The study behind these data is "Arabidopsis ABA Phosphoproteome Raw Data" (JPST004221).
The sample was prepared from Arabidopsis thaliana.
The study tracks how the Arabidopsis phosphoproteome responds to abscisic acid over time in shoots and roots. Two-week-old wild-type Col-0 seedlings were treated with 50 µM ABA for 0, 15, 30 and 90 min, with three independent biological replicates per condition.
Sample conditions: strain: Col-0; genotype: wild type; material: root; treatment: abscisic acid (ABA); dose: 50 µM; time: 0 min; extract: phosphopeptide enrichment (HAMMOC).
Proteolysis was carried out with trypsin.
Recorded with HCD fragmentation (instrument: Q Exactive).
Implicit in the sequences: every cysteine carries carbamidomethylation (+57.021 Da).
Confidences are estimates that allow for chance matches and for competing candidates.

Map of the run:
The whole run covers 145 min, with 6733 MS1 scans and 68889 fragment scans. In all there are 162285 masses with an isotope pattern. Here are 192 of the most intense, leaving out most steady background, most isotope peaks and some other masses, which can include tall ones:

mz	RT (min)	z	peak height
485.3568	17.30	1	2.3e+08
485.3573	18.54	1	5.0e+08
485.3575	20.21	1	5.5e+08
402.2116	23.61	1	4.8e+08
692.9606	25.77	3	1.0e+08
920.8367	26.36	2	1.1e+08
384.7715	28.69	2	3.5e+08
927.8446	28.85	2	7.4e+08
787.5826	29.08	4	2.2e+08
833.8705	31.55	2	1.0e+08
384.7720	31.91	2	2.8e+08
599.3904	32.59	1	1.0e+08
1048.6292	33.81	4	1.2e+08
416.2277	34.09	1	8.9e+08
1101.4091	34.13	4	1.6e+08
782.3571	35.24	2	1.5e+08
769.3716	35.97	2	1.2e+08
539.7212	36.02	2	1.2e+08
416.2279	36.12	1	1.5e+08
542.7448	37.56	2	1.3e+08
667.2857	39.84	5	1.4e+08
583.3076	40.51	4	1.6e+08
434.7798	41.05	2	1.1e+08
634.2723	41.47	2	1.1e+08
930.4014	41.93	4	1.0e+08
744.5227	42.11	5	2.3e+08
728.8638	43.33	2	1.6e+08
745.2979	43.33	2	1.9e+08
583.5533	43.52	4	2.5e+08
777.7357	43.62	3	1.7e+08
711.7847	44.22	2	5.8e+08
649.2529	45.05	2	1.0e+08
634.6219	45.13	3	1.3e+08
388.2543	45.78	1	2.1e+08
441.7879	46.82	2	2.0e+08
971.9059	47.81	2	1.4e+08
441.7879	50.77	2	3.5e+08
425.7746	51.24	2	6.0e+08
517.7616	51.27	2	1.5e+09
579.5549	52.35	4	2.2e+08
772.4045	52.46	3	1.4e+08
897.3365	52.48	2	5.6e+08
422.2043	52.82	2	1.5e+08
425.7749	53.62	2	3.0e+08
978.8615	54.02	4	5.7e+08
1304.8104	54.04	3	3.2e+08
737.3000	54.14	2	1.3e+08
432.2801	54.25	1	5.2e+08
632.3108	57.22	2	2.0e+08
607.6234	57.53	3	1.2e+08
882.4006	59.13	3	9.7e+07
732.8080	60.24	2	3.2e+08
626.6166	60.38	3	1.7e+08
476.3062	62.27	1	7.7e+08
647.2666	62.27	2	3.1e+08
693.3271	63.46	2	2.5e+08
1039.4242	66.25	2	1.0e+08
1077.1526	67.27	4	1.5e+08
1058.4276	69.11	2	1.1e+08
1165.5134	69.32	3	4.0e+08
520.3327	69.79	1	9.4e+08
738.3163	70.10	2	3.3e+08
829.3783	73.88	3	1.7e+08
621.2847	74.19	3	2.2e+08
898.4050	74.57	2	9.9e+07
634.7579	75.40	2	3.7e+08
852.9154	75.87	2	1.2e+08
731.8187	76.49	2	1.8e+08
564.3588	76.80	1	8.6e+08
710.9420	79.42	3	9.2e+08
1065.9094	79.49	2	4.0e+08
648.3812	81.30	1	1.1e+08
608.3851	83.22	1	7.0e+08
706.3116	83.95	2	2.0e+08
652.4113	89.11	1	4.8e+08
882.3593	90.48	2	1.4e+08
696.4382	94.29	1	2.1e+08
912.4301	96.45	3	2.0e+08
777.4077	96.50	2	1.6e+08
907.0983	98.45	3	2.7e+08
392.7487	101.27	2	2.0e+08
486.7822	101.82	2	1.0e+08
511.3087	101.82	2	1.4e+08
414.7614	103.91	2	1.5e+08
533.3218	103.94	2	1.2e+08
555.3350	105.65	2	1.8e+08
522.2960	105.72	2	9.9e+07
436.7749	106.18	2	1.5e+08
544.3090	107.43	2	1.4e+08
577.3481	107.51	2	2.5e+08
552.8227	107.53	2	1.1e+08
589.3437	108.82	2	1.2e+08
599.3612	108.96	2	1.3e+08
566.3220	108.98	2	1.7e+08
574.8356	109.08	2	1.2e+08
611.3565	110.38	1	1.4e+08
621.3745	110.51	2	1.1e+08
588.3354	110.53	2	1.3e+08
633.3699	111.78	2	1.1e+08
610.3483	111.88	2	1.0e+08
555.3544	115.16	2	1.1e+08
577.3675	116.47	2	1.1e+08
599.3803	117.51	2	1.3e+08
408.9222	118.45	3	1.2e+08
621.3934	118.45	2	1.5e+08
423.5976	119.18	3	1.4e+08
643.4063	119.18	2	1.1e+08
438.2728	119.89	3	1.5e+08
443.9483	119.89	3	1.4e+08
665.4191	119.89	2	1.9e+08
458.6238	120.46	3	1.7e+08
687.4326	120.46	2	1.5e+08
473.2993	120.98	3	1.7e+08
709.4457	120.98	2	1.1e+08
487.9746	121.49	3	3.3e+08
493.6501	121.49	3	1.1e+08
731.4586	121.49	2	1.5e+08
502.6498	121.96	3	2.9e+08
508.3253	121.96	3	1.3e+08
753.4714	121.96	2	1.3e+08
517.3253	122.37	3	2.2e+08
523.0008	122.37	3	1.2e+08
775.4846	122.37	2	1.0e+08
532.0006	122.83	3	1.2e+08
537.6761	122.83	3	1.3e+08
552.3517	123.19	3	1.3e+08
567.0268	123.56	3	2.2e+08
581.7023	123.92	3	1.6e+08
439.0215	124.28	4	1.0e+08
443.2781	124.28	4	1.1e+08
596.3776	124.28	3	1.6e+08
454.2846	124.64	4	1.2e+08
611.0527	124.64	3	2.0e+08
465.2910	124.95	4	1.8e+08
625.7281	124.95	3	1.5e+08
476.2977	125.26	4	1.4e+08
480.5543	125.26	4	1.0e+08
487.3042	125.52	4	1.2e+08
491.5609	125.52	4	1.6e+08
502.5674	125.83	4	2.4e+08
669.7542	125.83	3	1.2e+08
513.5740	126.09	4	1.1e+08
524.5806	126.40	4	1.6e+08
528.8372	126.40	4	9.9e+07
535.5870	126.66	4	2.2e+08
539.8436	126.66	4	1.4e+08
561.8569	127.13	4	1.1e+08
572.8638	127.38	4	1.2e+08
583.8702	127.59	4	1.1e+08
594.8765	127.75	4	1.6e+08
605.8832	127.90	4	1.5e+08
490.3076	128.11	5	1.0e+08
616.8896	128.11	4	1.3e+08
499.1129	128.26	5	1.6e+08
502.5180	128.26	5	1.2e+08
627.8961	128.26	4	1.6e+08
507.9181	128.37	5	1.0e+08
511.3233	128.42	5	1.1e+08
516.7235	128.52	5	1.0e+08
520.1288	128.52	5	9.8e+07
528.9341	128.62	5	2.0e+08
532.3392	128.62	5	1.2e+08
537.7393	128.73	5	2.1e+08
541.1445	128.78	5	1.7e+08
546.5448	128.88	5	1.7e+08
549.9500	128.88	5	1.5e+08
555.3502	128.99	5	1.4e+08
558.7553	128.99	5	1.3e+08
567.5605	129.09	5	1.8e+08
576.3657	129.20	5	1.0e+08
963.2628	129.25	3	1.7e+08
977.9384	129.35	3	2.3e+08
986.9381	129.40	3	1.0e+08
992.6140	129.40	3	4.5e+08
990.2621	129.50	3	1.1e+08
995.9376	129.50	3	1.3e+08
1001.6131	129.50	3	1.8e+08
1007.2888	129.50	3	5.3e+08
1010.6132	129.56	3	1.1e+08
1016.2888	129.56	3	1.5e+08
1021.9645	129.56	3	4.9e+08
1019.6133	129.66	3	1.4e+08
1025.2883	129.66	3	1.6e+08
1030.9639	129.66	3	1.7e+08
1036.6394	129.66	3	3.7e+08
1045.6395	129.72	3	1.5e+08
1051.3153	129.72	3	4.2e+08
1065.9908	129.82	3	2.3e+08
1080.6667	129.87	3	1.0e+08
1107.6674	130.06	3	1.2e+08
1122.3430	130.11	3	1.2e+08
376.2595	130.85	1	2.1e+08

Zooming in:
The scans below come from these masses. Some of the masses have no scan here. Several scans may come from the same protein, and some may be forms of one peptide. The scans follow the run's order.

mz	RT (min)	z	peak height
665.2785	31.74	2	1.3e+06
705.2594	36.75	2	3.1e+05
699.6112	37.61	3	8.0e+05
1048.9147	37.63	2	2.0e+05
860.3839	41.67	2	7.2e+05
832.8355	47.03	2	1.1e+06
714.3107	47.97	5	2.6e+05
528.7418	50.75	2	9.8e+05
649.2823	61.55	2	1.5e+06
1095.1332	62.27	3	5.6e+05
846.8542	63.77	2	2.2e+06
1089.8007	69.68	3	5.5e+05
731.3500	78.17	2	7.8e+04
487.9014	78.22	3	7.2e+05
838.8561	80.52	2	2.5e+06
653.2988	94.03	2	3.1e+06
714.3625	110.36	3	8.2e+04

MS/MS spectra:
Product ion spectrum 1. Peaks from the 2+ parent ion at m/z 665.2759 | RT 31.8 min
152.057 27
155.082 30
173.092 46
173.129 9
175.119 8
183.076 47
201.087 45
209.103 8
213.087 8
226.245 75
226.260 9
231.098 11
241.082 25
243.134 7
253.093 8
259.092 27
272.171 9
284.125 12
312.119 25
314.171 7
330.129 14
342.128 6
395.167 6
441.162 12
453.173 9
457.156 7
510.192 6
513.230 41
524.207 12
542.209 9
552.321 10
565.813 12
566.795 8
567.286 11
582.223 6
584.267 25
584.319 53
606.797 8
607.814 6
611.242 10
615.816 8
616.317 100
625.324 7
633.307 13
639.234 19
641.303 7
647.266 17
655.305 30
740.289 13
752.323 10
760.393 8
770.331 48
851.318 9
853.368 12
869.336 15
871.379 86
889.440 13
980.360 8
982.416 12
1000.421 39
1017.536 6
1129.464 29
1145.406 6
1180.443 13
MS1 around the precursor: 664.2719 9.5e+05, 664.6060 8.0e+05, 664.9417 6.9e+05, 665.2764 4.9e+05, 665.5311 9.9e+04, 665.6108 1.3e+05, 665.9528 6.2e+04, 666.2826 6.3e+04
Matched peaks: 513.23 [y4], 584.27 [y5], 655.31 [y6], 770.33 [y7], 871.38 [y8], 1000.42 [y9], 1129.46 [y10], 201.09 [b2], 330.13 [b3], 243.13 [y2-H2O], 752.32 [y7-H2O], 853.37 [y8-H2O], 982.42 [y9-H2O], 183.08 [b2-H2O], 312.12 [b3-H2O], 441.16 [b4-H2O], 542.21 [b5-H2O], 1180.44 [b11-H2O], 173.09 [a2], 209.10 [int AH], 213.09 [int ET-H2O], 231.10 [int ET], 241.08 [int EE-H2O], 253.09 [int HD], 259.09 [int EE], 395.17 [int DAAH], 453.17 [int AHDE]
Proposed peptide: EAEETDAAHDEL 99%

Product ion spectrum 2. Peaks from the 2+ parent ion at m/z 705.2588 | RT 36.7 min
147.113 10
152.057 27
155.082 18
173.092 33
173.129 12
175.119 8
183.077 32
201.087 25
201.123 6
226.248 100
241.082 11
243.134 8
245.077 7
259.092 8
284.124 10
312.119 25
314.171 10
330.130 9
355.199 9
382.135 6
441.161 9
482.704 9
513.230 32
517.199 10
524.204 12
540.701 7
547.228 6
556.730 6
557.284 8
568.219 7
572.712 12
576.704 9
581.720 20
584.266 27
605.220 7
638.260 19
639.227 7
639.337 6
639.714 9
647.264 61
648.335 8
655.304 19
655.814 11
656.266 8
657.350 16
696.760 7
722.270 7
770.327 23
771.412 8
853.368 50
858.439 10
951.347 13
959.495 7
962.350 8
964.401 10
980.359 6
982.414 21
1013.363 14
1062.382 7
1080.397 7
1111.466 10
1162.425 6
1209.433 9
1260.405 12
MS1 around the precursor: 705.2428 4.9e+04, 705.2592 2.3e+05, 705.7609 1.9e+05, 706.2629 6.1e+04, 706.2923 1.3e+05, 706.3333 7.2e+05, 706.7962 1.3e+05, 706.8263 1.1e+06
Compared with scan 1, this peptide measures about 79.97 Da heavier. The peaks in common include that scan's b2, b3, y4, y5, y6 and y7. Shifted by that mass: that scan's y8 to 951.35, y9 to 1080.40, y10 to 1209.43.
Matched peaks: 513.23 [y4], 584.27 [y5], 655.30 [y6], 770.33 [y7], 951.35 [y8], 1080.40 [y9], 540.70 [y9++], 1209.43 [y10], 605.22 [y10++], 201.09 [b2], 330.13 [b3], 639.71 [b11++], 243.13 [y2-H2O], 853.37 [y8-H3PO4], 982.41 [y9-H3PO4], 1062.38 [y9-H2O], 1111.47 [y10-H3PO4], 183.08 [b2-H2O], 312.12 [b3-H2O], 441.16 [b4-H2O], 1260.41 [b11-H2O], 173.09 [a2], 656.27 [parent-H3PO4++], 241.08 [int EE-H2O], 245.08 [int DE], 259.09 [int EE], 382.14 [int HDE]
Proposed peptide: EAEET(+79.97)DAAHDEL 99%

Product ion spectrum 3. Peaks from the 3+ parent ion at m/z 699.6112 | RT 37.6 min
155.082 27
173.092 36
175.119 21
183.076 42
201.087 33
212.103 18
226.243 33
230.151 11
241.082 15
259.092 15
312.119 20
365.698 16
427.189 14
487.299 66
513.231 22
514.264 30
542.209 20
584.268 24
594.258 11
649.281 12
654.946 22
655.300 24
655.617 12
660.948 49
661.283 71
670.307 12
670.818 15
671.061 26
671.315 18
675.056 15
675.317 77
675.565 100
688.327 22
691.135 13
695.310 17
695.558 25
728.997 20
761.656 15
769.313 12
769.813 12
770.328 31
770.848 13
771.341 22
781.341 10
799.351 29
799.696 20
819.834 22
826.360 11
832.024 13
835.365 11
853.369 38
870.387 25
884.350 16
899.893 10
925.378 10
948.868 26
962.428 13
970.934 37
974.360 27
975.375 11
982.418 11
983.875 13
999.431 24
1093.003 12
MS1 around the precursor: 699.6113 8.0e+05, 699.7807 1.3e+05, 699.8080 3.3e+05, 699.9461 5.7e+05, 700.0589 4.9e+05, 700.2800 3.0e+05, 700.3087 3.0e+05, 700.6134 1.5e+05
Compared with scan 2, this peptide measures about 687.31 Da heavier. The peaks in common include scan 2's b2, y4, y5, y6 and y7. Shifted by that mass, divided by the ion's charge: scan 2's y9++ to 884.35 (y15++ here), y10++ to 948.87 (y16++ here).
Matched peaks: 513.23 [y4], 584.27 [y5], 655.30 [y6], 770.33 [y7], 769.31 [y13++], 819.83 [y14++], 884.35 [y15++], 948.87 [y16++], 201.09 [b2], 688.33 [b6], 853.37 [y8-H3PO4], 427.19 [y8-H3PO4++], 982.42 [y9-H3PO4], 770.85 [y14-H3PO4++], 835.37 [y15-H3PO4++], 899.89 [y16-H3PO4++], 975.38 [y17-H2O++], 183.08 [b2-H2O], 312.12 [b3-H2O], 542.21 [b5-H2O], 670.31 [b6-H2O], 799.35 [b7-H2O], 870.39 [b8-H2O], 999.43 [b9-H2O], 974.36 [b17-H2O++], 173.09 [a2], 769.81 [y13++ isotope]
Proposed peptide: EAEETKEAEET(+79.97)DAAHDEL 95%

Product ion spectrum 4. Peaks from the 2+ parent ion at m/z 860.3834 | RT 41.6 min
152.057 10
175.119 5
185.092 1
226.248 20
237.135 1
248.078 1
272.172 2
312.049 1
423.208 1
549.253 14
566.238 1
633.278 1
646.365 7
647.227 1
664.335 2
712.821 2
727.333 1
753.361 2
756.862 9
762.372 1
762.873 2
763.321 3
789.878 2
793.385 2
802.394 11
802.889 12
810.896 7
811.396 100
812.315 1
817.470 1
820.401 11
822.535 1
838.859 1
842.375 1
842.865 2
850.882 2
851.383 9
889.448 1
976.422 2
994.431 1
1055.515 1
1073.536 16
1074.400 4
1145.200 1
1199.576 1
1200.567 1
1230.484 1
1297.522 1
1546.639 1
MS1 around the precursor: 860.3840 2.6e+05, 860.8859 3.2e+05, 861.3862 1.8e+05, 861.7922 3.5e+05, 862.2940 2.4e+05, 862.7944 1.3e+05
Matched peaks: 175.12 [y1], 646.37 [y5], 889.45 [y7], 1073.54 [y9], 727.33 [y12++], 423.21 [b3], 647.23 [b5], 1074.40 [b9], 1055.52 [y9-H2O], 1199.58 [y11-H3PO4], 549.25 [b5-H3PO4], 976.42 [b9-H3PO4], 811.40 [parent-H3PO4++], 851.38 [parent-H2O++], 185.09 [int PS]
Proposed peptide: HERGS(+79.97)PSQDTAWLR 90%

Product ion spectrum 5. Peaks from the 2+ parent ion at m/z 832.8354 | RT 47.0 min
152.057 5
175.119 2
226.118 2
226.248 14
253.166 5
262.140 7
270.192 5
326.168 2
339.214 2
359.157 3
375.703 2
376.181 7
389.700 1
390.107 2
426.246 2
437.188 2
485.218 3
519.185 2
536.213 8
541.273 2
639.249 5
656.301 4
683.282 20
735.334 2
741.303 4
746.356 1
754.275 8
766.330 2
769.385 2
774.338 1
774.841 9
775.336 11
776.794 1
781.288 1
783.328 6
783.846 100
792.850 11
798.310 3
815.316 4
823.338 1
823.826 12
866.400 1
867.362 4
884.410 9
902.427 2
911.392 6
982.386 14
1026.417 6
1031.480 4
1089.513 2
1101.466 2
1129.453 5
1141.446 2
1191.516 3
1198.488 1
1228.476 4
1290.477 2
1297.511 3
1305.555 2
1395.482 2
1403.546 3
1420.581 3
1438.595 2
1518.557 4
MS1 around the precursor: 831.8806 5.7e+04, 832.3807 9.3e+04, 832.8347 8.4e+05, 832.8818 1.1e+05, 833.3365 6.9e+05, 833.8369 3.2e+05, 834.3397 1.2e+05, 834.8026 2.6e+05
Matched peaks: 262.14 [y2], 376.18 [y3], 536.21 [y4], 683.28 [y5], 798.31 [y6], 911.39 [y7], 1026.42 [y8], 1141.45 [y9], 1228.48 [y10], 1395.48 [y11], 270.19 [b2], 437.19 [b3], 639.25 [b5], 754.28 [b6], 867.36 [b7], 982.39 [b8], 1129.45 [b9], 1518.56 [b12], 359.16 [y3-NH3], 519.19 [y4-NH3], 781.29 [y6-NH3], 1297.51 [y11-H3PO4], 253.17 [b2-NH3], 339.21 [b3-H3PO4], 426.25 [b4-H3PO4], 541.27 [b5-H3PO4], 656.30 [b6-H3PO4], 769.39 [b7-H3PO4], 884.41 [b8-H3PO4], 1031.48 [b9-H3PO4], 1191.52 [b10-H3PO4], 1305.56 [b11-H3PO4], 1420.58 [b12-H3PO4], 1101.47 [a9], 783.85 [parent-H3PO4++], 823.83 [parent-H2O++], 390.11 [int CND]
Proposed peptide: LRS(+79.97)SDDLDFCNDK 98%

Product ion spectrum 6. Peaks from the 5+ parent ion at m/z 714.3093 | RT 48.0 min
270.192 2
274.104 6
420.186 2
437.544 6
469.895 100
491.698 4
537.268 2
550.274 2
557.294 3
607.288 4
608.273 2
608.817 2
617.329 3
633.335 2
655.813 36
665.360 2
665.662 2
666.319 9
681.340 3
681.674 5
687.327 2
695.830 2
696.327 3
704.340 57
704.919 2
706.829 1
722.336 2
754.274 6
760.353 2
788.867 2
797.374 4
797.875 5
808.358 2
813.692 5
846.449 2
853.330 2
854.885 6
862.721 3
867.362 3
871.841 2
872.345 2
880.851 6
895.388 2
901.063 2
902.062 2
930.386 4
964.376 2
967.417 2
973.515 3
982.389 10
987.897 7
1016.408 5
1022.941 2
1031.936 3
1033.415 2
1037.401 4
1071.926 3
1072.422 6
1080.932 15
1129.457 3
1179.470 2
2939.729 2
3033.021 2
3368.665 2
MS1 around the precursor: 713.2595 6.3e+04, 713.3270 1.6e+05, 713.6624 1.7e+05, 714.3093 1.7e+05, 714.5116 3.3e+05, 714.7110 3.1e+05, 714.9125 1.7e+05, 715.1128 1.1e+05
Compared with scan 5, this peptide measures about 1902.85 Da heavier. The peaks in common include scan 5's b2, b6, b7, b8 and b9.
Matched peaks: 607.29 [y11++], 655.81 [y12++], 437.54 [y12+++], 704.34 [y13++], 469.90 [y13+++], 797.37 [y15++], 854.89 [y16++], 722.34 [y20+++], 760.35 [y21+++], 813.69 [y22+++], 862.72 [y23+++], 901.06 [y24+++], 270.19 [b2], 754.27 [b6], 867.36 [b7], 982.39 [b8], 491.70 [b8++], 1129.46 [b9], 880.85 [b14++], 930.39 [b15++], 987.90 [b16++], 1016.41 [b17++], 1080.93 [b18++], 695.83 [y13-NH3++], 788.87 [y15-NH3++], 964.38 [b8-H2O], 871.84 [b14-H2O++], 872.35 [b14-NH3++], 967.42 [b17-H3PO4++], 1031.94 [b18-H3PO4++], 1071.93 [b18-H2O++], 1072.42 [b18-NH3++], 696.33 [y13-NH3++ isotope], 797.88 [y15++ isotope]
Proposed peptide: LRS(+79.97)SDDLDFCNDKNVDGEPPNSDRPASSSHR 55% / LRSS(+79.97)DDLDFCNDKNVDGEPPNSDRPASSSHR 45%
Localization is not certain.

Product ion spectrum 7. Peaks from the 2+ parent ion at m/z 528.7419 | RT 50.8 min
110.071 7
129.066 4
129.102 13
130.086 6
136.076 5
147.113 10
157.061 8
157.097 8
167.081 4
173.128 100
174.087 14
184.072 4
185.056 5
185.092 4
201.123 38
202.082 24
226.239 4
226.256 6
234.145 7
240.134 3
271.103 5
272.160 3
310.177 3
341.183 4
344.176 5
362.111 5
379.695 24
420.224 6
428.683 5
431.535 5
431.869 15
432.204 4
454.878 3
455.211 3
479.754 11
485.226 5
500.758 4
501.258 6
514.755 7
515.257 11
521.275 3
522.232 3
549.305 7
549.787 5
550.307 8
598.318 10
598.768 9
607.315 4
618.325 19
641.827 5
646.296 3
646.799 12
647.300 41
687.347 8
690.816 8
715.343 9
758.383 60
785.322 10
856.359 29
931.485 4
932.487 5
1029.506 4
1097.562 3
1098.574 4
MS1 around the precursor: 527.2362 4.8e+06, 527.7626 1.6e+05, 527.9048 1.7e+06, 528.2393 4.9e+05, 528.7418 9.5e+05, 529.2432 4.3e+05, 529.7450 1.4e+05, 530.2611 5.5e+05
Matched peaks: 147.11 [y1], 234.15 [y2], 420.22 [y3], 521.28 [y4], 618.33 [y5], 785.32 [y6], 856.36 [y7], 428.68 [y7++], 485.23 [y8++], 201.12 [b2], 272.16 [b3], 129.10 [y1-H2O], 130.09 [y1-NH3], 687.35 [y6-H3PO4], 344.18 [y6-H3PO4++], 758.38 [y7-H3PO4], 379.70 [y7-H3PO4++], 341.18 [b4-H3PO4], 173.13 [a2], 479.75 [parent-H3PO4++]
Proposed peptide: SLAS(+79.97)PTWSK 99%

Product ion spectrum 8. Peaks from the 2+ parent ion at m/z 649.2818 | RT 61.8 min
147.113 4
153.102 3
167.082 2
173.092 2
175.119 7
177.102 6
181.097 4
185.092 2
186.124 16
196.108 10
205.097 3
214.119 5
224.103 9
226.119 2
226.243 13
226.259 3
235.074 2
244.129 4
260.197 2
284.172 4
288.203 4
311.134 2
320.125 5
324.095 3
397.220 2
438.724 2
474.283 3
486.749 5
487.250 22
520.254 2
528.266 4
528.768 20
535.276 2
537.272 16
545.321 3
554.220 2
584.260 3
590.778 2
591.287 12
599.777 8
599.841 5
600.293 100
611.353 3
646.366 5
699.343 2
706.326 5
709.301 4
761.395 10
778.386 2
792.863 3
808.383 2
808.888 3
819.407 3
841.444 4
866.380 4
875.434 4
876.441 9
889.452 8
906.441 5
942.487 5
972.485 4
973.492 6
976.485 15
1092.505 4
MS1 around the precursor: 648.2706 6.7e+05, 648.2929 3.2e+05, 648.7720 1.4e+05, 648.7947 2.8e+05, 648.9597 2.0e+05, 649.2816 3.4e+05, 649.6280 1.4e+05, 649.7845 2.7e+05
Against scan 4, the neutral mass is about 422.20 Da lighter. Shared peaks include that scan's y1, y5 and y7.
Matched peaks: 175.12 [y1], 288.20 [y2], 474.28 [y3], 545.32 [y4], 646.37 [y5], 761.40 [y6], 889.45 [y7], 976.49 [y8], 537.27 [y9++], 528.27 [y9-H2O++], 224.10 [b3-H3PO4], 311.13 [b4-H3PO4], 554.22 [b6-H3PO4], 600.29 [parent-H3PO4++], 167.08 [int PS-H2O], 173.09 [int TA], 185.09 [int PS]
Proposed peptide: GS(+79.97)PSQDTAWLR 99%

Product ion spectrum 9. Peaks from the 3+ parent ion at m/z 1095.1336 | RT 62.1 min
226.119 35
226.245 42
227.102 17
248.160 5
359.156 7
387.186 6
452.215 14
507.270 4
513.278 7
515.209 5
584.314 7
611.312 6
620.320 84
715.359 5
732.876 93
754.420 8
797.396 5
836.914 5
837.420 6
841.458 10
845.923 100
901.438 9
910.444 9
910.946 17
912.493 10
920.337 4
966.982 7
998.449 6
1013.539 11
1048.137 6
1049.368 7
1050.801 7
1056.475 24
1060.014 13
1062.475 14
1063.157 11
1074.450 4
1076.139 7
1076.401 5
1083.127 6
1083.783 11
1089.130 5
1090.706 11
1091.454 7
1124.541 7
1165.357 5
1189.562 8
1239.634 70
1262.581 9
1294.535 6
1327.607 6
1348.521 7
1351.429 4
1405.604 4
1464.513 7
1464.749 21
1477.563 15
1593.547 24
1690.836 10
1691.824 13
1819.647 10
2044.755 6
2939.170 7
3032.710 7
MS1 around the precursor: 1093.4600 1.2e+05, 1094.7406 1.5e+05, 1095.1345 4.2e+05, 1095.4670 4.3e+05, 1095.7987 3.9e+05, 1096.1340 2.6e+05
Matched peaks: 248.16 [y2], 513.28 [y4], 584.31 [y5], 754.42 [y7], 841.46 [y8], 912.49 [y9], 1013.54 [y10], 507.27 [y10++], 1239.63 [y12], 620.32 [y12++], 1464.75 [y14], 732.88 [y14++], 797.40 [y15++], 1690.84 [y16], 845.92 [y16++], 910.44 [y17++], 966.98 [y18++], 1060.01 [y20++], 1124.54 [y21++], 1262.58 [y23++], 1165.36 [b10], 1351.43 [b12], 1464.51 [b13], 1593.55 [b14], 1819.65 [b16], 2044.76 [b18], 611.31 [y12-H2O++], 836.91 [y16-H2O++], 901.44 [y17-H2O++], 359.16 [b4-H3PO4], 1405.60 [b27-H3PO4++], 1062.48 [parent-H3PO4+++], 1089.13 [parent-H2O+++], 226.12 [int PQ], 227.10 [int EP], 452.22 [int PEPQ], 837.42 [y16-H2O++ isotope], 910.95 [y17++ isotope]
Proposed peptide: S(+79.97)STTSSEM(+15.99)EEGELEPEPQPETASGLAHQTK 35% / SSTTS(+79.97)SEM(+15.99)EEGELEPEPQPETASGLAHQTK 20% / SS(+79.97)TTSSEM(+15.99)EEGELEPEPQPETASGLAHQTK 15% / SSTTSS(+79.97)EM(+15.99)EEGELEPEPQPETASGLAHQTK 10%
Localization is not certain.

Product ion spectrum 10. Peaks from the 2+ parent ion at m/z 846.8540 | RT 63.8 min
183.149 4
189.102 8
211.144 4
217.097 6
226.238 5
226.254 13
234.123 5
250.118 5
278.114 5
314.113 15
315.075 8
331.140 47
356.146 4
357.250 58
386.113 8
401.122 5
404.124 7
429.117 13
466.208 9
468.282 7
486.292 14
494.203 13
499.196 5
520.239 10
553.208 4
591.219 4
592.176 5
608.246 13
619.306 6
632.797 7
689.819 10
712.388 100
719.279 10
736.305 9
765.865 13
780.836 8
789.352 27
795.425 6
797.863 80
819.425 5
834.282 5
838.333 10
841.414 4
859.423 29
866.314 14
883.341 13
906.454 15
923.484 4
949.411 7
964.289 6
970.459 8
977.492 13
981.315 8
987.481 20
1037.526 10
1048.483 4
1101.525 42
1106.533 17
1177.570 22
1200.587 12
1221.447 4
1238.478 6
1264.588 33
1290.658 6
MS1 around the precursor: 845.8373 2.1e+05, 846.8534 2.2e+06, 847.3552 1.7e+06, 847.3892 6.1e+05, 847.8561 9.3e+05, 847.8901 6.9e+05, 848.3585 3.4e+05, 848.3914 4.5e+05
Matched peaks: 357.25 [y3], 486.29 [y4], 712.39 [y6], 859.42 [y7], 987.48 [y8], 1101.53 [y9], 1264.59 [y10], 632.80 [y10++], 689.82 [y11++], 315.08 [b2], 429.12 [b3], 592.18 [b4], 834.28 [b6], 981.32 [b7], 468.28 [y4-H2O], 795.43 [y7-CH4SO], 841.41 [y7-H2O], 923.48 [y8-CH4SO], 970.46 [y8-NH3], 1037.53 [y9-CH4SO], 1200.59 [y10-CH4SO], 217.10 [b2-H3PO4], 331.14 [b3-H3PO4], 494.20 [b4-H3PO4], 608.25 [b5-H3PO4], 736.31 [b6-H3PO4], 883.34 [b7-H3PO4], 964.29 [b7-NH3], 1238.48 [b10-H3PO4], 401.12 [a3], 797.86 [parent-H3PO4++], 838.33 [parent-NH3++], 183.15 [int PI-CO], 211.14 [int PI], 250.12 [int NY-CO], 278.11 [int NY], 356.15 [int PEE], 553.21 [int YNQM(+15.99)]
Proposed peptide: S(+79.97)FNYNQM(+15.99)PEEPIK 99%

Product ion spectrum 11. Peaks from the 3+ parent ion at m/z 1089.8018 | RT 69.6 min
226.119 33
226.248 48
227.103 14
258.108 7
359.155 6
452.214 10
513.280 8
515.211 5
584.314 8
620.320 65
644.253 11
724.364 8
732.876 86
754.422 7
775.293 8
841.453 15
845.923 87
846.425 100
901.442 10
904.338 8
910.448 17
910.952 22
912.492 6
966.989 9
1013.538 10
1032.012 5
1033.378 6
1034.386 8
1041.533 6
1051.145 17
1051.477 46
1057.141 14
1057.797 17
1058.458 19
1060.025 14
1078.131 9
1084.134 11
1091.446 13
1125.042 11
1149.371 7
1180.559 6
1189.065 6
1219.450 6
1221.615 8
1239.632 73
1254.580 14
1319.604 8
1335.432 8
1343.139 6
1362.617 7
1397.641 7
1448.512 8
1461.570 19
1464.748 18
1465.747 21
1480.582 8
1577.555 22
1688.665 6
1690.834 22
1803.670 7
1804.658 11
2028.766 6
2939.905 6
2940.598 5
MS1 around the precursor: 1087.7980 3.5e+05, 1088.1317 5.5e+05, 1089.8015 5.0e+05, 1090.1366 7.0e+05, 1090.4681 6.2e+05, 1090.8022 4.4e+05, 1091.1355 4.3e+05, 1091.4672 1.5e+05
Matched peaks: 513.28 [y4], 584.31 [y5], 754.42 [y7], 841.45 [y8], 912.49 [y9], 1013.54 [y10], 1239.63 [y12], 620.32 [y12++], 1464.75 [y14], 732.88 [y14++], 1690.83 [y16], 845.92 [y16++], 910.45 [y17++], 966.99 [y18++], 1060.03 [y20++], 1189.07 [y22++], 1254.58 [y23++], 1362.62 [y25++], 1149.37 [b10], 1335.43 [b12], 1448.51 [b13], 1577.56 [b14], 1803.67 [b16], 2028.77 [b18], 1221.62 [y12-H2O], 724.36 [y14-NH3++], 901.44 [y17-H2O++], 1180.56 [y22-NH3++], 258.11 [b3-H3PO4], 359.16 [b4-H3PO4], 1057.14 [parent-H3PO4+++], 1084.13 [parent-NH3+++], 226.12 [int PQ], 227.10 [int EP], 452.21 [int PEPQ], 846.43 [y16++ isotope], 910.95 [y17++ isotope], 1465.75 [y14 isotope], 1804.66 [b16 isotope]
Proposed peptide: S(+79.97)STTSSEMEEGELEPEPQPETASGLAHQTK 40% / SSTTS(+79.97)SEMEEGELEPEPQPETASGLAHQTK 20% / SS(+79.97)TTSSEMEEGELEPEPQPETASGLAHQTK 15% / SST(+79.97)TSSEMEEGELEPEPQPETASGLAHQTK 10%
Localization is not certain.

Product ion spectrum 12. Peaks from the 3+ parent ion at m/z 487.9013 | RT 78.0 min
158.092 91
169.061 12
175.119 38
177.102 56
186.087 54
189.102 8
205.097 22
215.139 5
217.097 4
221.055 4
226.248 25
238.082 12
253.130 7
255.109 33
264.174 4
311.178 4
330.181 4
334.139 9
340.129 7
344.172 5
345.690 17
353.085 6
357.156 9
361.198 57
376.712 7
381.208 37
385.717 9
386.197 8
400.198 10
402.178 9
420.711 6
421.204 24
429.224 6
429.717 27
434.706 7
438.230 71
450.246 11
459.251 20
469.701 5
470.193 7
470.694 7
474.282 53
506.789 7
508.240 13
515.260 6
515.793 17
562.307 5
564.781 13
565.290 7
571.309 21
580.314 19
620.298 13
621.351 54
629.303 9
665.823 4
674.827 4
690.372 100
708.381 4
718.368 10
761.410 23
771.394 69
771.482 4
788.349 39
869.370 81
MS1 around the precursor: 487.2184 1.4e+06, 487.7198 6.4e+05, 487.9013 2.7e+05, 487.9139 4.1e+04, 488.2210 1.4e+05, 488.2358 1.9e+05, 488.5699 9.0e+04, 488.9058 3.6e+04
Matched peaks: 175.12 [y1], 264.17 [y4++], 434.71 [y7++], 508.24 [y8++], 564.78 [y9++], 629.30 [y10++], 205.10 [b2], 334.14 [b3], 158.09 [y1-NH3], 385.72 [y7-H3PO4++], 459.25 [y8-H3PO4++], 515.79 [y9-H3PO4++], 580.31 [y10-H3PO4++], 620.30 [y10-H2O++], 177.10 [a2]
Proposed peptide: GFELFSSS(+79.97)PVRR 40% / GFELFS(+79.97)SSPVRR 35% / GFELFSS(+79.97)SPVRR 20%
Localization is not certain.

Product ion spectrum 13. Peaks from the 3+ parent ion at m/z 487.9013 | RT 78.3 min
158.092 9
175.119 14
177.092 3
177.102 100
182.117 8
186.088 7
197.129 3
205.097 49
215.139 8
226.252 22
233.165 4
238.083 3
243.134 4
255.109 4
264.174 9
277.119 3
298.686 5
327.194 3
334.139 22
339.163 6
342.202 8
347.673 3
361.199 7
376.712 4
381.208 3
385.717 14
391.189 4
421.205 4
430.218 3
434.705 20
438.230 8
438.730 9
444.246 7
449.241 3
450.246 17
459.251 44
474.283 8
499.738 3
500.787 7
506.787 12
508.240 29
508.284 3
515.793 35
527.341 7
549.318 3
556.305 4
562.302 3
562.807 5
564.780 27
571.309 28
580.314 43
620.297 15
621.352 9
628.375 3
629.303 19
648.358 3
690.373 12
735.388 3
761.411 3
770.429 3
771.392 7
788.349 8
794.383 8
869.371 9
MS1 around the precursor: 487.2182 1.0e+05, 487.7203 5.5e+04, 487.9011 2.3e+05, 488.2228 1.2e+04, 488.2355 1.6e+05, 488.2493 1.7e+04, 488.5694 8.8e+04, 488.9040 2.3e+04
Matched peaks: 175.12 [y1], 527.34 [y4], 264.17 [y4++], 347.67 [y5++], 391.19 [y6++], 434.71 [y7++], 508.24 [y8++], 564.78 [y9++], 629.30 [y10++], 205.10 [b2], 334.14 [b3], 158.09 [y1-NH3], 298.69 [y5-H3PO4++], 339.16 [y5-NH3++], 342.20 [y6-H3PO4++], 770.43 [y7-H3PO4], 385.72 [y7-H3PO4++], 459.25 [y8-H3PO4++], 515.79 [y9-H3PO4++], 580.31 [y10-H3PO4++], 620.30 [y10-H2O++], 177.10 [a2], 197.13 [int PV], 215.14 [int EL-CO], 243.13 [int EL], 277.12 [int FE]
Proposed peptide: GFELFSSS(+79.97)PVRR 98%

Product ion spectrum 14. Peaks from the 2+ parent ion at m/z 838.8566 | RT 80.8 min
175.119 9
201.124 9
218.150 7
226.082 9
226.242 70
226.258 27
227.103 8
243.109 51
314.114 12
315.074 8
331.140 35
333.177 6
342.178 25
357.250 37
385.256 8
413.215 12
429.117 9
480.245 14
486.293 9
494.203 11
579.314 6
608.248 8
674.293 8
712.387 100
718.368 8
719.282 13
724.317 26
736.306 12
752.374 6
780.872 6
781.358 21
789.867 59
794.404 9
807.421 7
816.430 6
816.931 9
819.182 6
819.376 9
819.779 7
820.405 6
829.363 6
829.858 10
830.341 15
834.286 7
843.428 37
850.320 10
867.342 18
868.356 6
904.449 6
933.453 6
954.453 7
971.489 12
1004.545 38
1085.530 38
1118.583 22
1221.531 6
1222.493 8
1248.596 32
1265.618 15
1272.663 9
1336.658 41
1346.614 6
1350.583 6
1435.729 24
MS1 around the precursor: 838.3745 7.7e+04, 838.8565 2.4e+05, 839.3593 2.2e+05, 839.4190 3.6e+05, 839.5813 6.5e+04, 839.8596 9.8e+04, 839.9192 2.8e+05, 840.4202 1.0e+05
Against scan 10, the neutral mass is about 15.99 Da lighter. Recurring here: that scan's b2, b3, b6, y3, y4 and y6. Shifted by that mass: scan 10's y7 to 843.43, y8 to 971.49, y9 to 1085.53, y10 to 1248.60.
Matched peaks: 357.25 [y3], 486.29 [y4], 712.39 [y6], 843.43 [y7], 971.49 [y8], 1085.53 [y9], 1248.60 [y10], 315.07 [b2], 429.12 [b3], 834.29 [b6], 413.22 [y7-H2O++], 954.45 [y8-NH3], 331.14 [b3-H3PO4], 494.20 [b4-H3PO4], 608.25 [b5-H3PO4], 736.31 [b6-H3PO4], 867.34 [b7-H3PO4], 1222.49 [b10-H3PO4], 789.87 [parent-H3PO4++], 829.86 [parent-H2O++], 830.34 [parent-NH3++], 227.10 [int PE], 243.11 [int NQ]
Proposed peptide: S(+79.97)FNYNQMPEEPIK 99%

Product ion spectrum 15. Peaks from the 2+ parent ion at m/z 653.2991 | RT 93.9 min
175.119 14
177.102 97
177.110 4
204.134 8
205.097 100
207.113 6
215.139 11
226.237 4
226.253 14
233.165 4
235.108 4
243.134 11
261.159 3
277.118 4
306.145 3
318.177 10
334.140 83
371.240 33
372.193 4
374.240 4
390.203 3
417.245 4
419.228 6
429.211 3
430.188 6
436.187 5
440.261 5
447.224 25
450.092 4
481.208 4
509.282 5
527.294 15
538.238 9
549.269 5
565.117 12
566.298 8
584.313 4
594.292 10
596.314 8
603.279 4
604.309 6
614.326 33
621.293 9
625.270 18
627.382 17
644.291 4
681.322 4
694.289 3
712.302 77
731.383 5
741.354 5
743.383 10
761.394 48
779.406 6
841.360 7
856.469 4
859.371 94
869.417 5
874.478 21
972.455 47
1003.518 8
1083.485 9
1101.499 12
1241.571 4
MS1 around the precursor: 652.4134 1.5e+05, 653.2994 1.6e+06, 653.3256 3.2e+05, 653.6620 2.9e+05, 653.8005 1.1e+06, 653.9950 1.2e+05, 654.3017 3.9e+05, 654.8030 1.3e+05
Relative to scan 13, this peptide measures about 156.10 Da lighter. Recurring here: that scan's b2, b3 and y1. Moved by the same mass, divided by the ion's charge: that scan's y4 to 371.24 (y3 here), y8++ to 430.19 (y7++ here).
Matched peaks: 175.12 [y1], 371.24 [y3], 538.24 [y4], 625.27 [y5], 712.30 [y6], 859.37 [y7], 430.19 [y7++], 972.46 [y8], 1101.50 [y9], 205.10 [b2], 334.14 [b3], 447.22 [b4], 594.29 [b5], 681.32 [b6], 440.26 [y4-H3PO4], 527.29 [y5-H3PO4], 614.33 [y6-H3PO4], 694.29 [y6-H2O], 761.39 [y7-H3PO4], 841.36 [y7-H2O], 874.48 [y8-H3PO4], 1003.52 [y9-H3PO4], 1083.49 [y9-H2O], 429.21 [b4-H2O], 177.10 [a2], 306.15 [a3], 419.23 [a4], 566.30 [a5], 604.31 [parent-H3PO4++], 644.29 [parent-H2O++], 207.11 [int FS-CO], 215.14 [int EL-CO], 233.17 [int LF-CO], 235.11 [int FS], 243.13 [int EL], 261.16 [int LF], 277.12 [int FE], 372.19 [int FEL-H2O], 390.20 [int FEL]
Proposed peptide: GFELFSSS(+79.97)PVR 99%

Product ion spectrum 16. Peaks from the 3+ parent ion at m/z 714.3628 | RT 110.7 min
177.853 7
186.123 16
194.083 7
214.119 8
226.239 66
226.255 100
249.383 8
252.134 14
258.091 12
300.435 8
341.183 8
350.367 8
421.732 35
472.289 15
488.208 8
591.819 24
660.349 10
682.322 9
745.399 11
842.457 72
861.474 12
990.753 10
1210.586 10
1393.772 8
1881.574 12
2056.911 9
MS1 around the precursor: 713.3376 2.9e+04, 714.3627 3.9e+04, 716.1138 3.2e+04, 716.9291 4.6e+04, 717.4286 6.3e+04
Matched peaks: none made
Proposed peptide: no reliable match

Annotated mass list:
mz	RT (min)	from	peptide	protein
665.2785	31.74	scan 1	EAEETDAAHDEL	CRT1
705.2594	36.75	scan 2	EAEET(+79.97)DAAHDEL	CRT1
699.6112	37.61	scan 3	EAEETKEAEET(+79.97)DAAHDEL	CRT1
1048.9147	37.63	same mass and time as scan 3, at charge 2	EAEETKEAEET(+79.97)DAAHDEL	CRT1
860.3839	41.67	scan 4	HERGS(+79.97)PSQDTAWLR	OBE4
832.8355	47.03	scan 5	LRS(+79.97)SDDLDFCNDK	OBE4
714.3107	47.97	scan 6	LRS(+79.97)SDDLDFCNDKNVDGEPPNSDRPASSSHR (site uncertain)	OBE4
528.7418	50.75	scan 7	SLAS(+79.97)PTWSK	OBE4
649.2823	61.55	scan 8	GS(+79.97)PSQDTAWLR	OBE4
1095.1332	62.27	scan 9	S(+79.97)STTSSEM(+15.99)EEGELEPEPQPETASGLAHQTK (only a guess)	OBE4, if the peptide is right
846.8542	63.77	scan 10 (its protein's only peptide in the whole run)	S(+79.97)FNYNQM(+15.99)PEEPIK	SNRNP25 ubiquitin-like domain-containing protein (A0A178V373) (rests on one peptide)
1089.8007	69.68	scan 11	S(+79.97)STTSSEMEEGELEPEPQPETASGLAHQTK (site uncertain)	OBE4
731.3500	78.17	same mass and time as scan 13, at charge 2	GFELFSSS(+79.97)PVRR	OBE4
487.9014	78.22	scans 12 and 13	GFELFSSS(+79.97)PVRR	OBE4
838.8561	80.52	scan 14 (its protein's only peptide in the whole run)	S(+79.97)FNYNQMPEEPIK	SNRNP25 ubiquitin-like domain-containing protein (A0A178V373) (rests on one peptide)
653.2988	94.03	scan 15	GFELFSSS(+79.97)PVR	OBE4
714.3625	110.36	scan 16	unlabelled	-

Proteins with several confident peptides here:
- Scans 1, 2 and 3: 2 peptides of Calreticulin-1 (CRT1, O04151). These scans cover residues 408-425 of its 425 residues.
- Scans 4, 5, 6, 7, 8, 11, 12, 13 and 15: 8 peptides of Protein OBERON 4 (OBE4, Q84TI3). These scans cover residues 4-34, 164-172, 197-226, 465-476 and 997-1010 of its 1162 residues. Scan 9 may belong here too.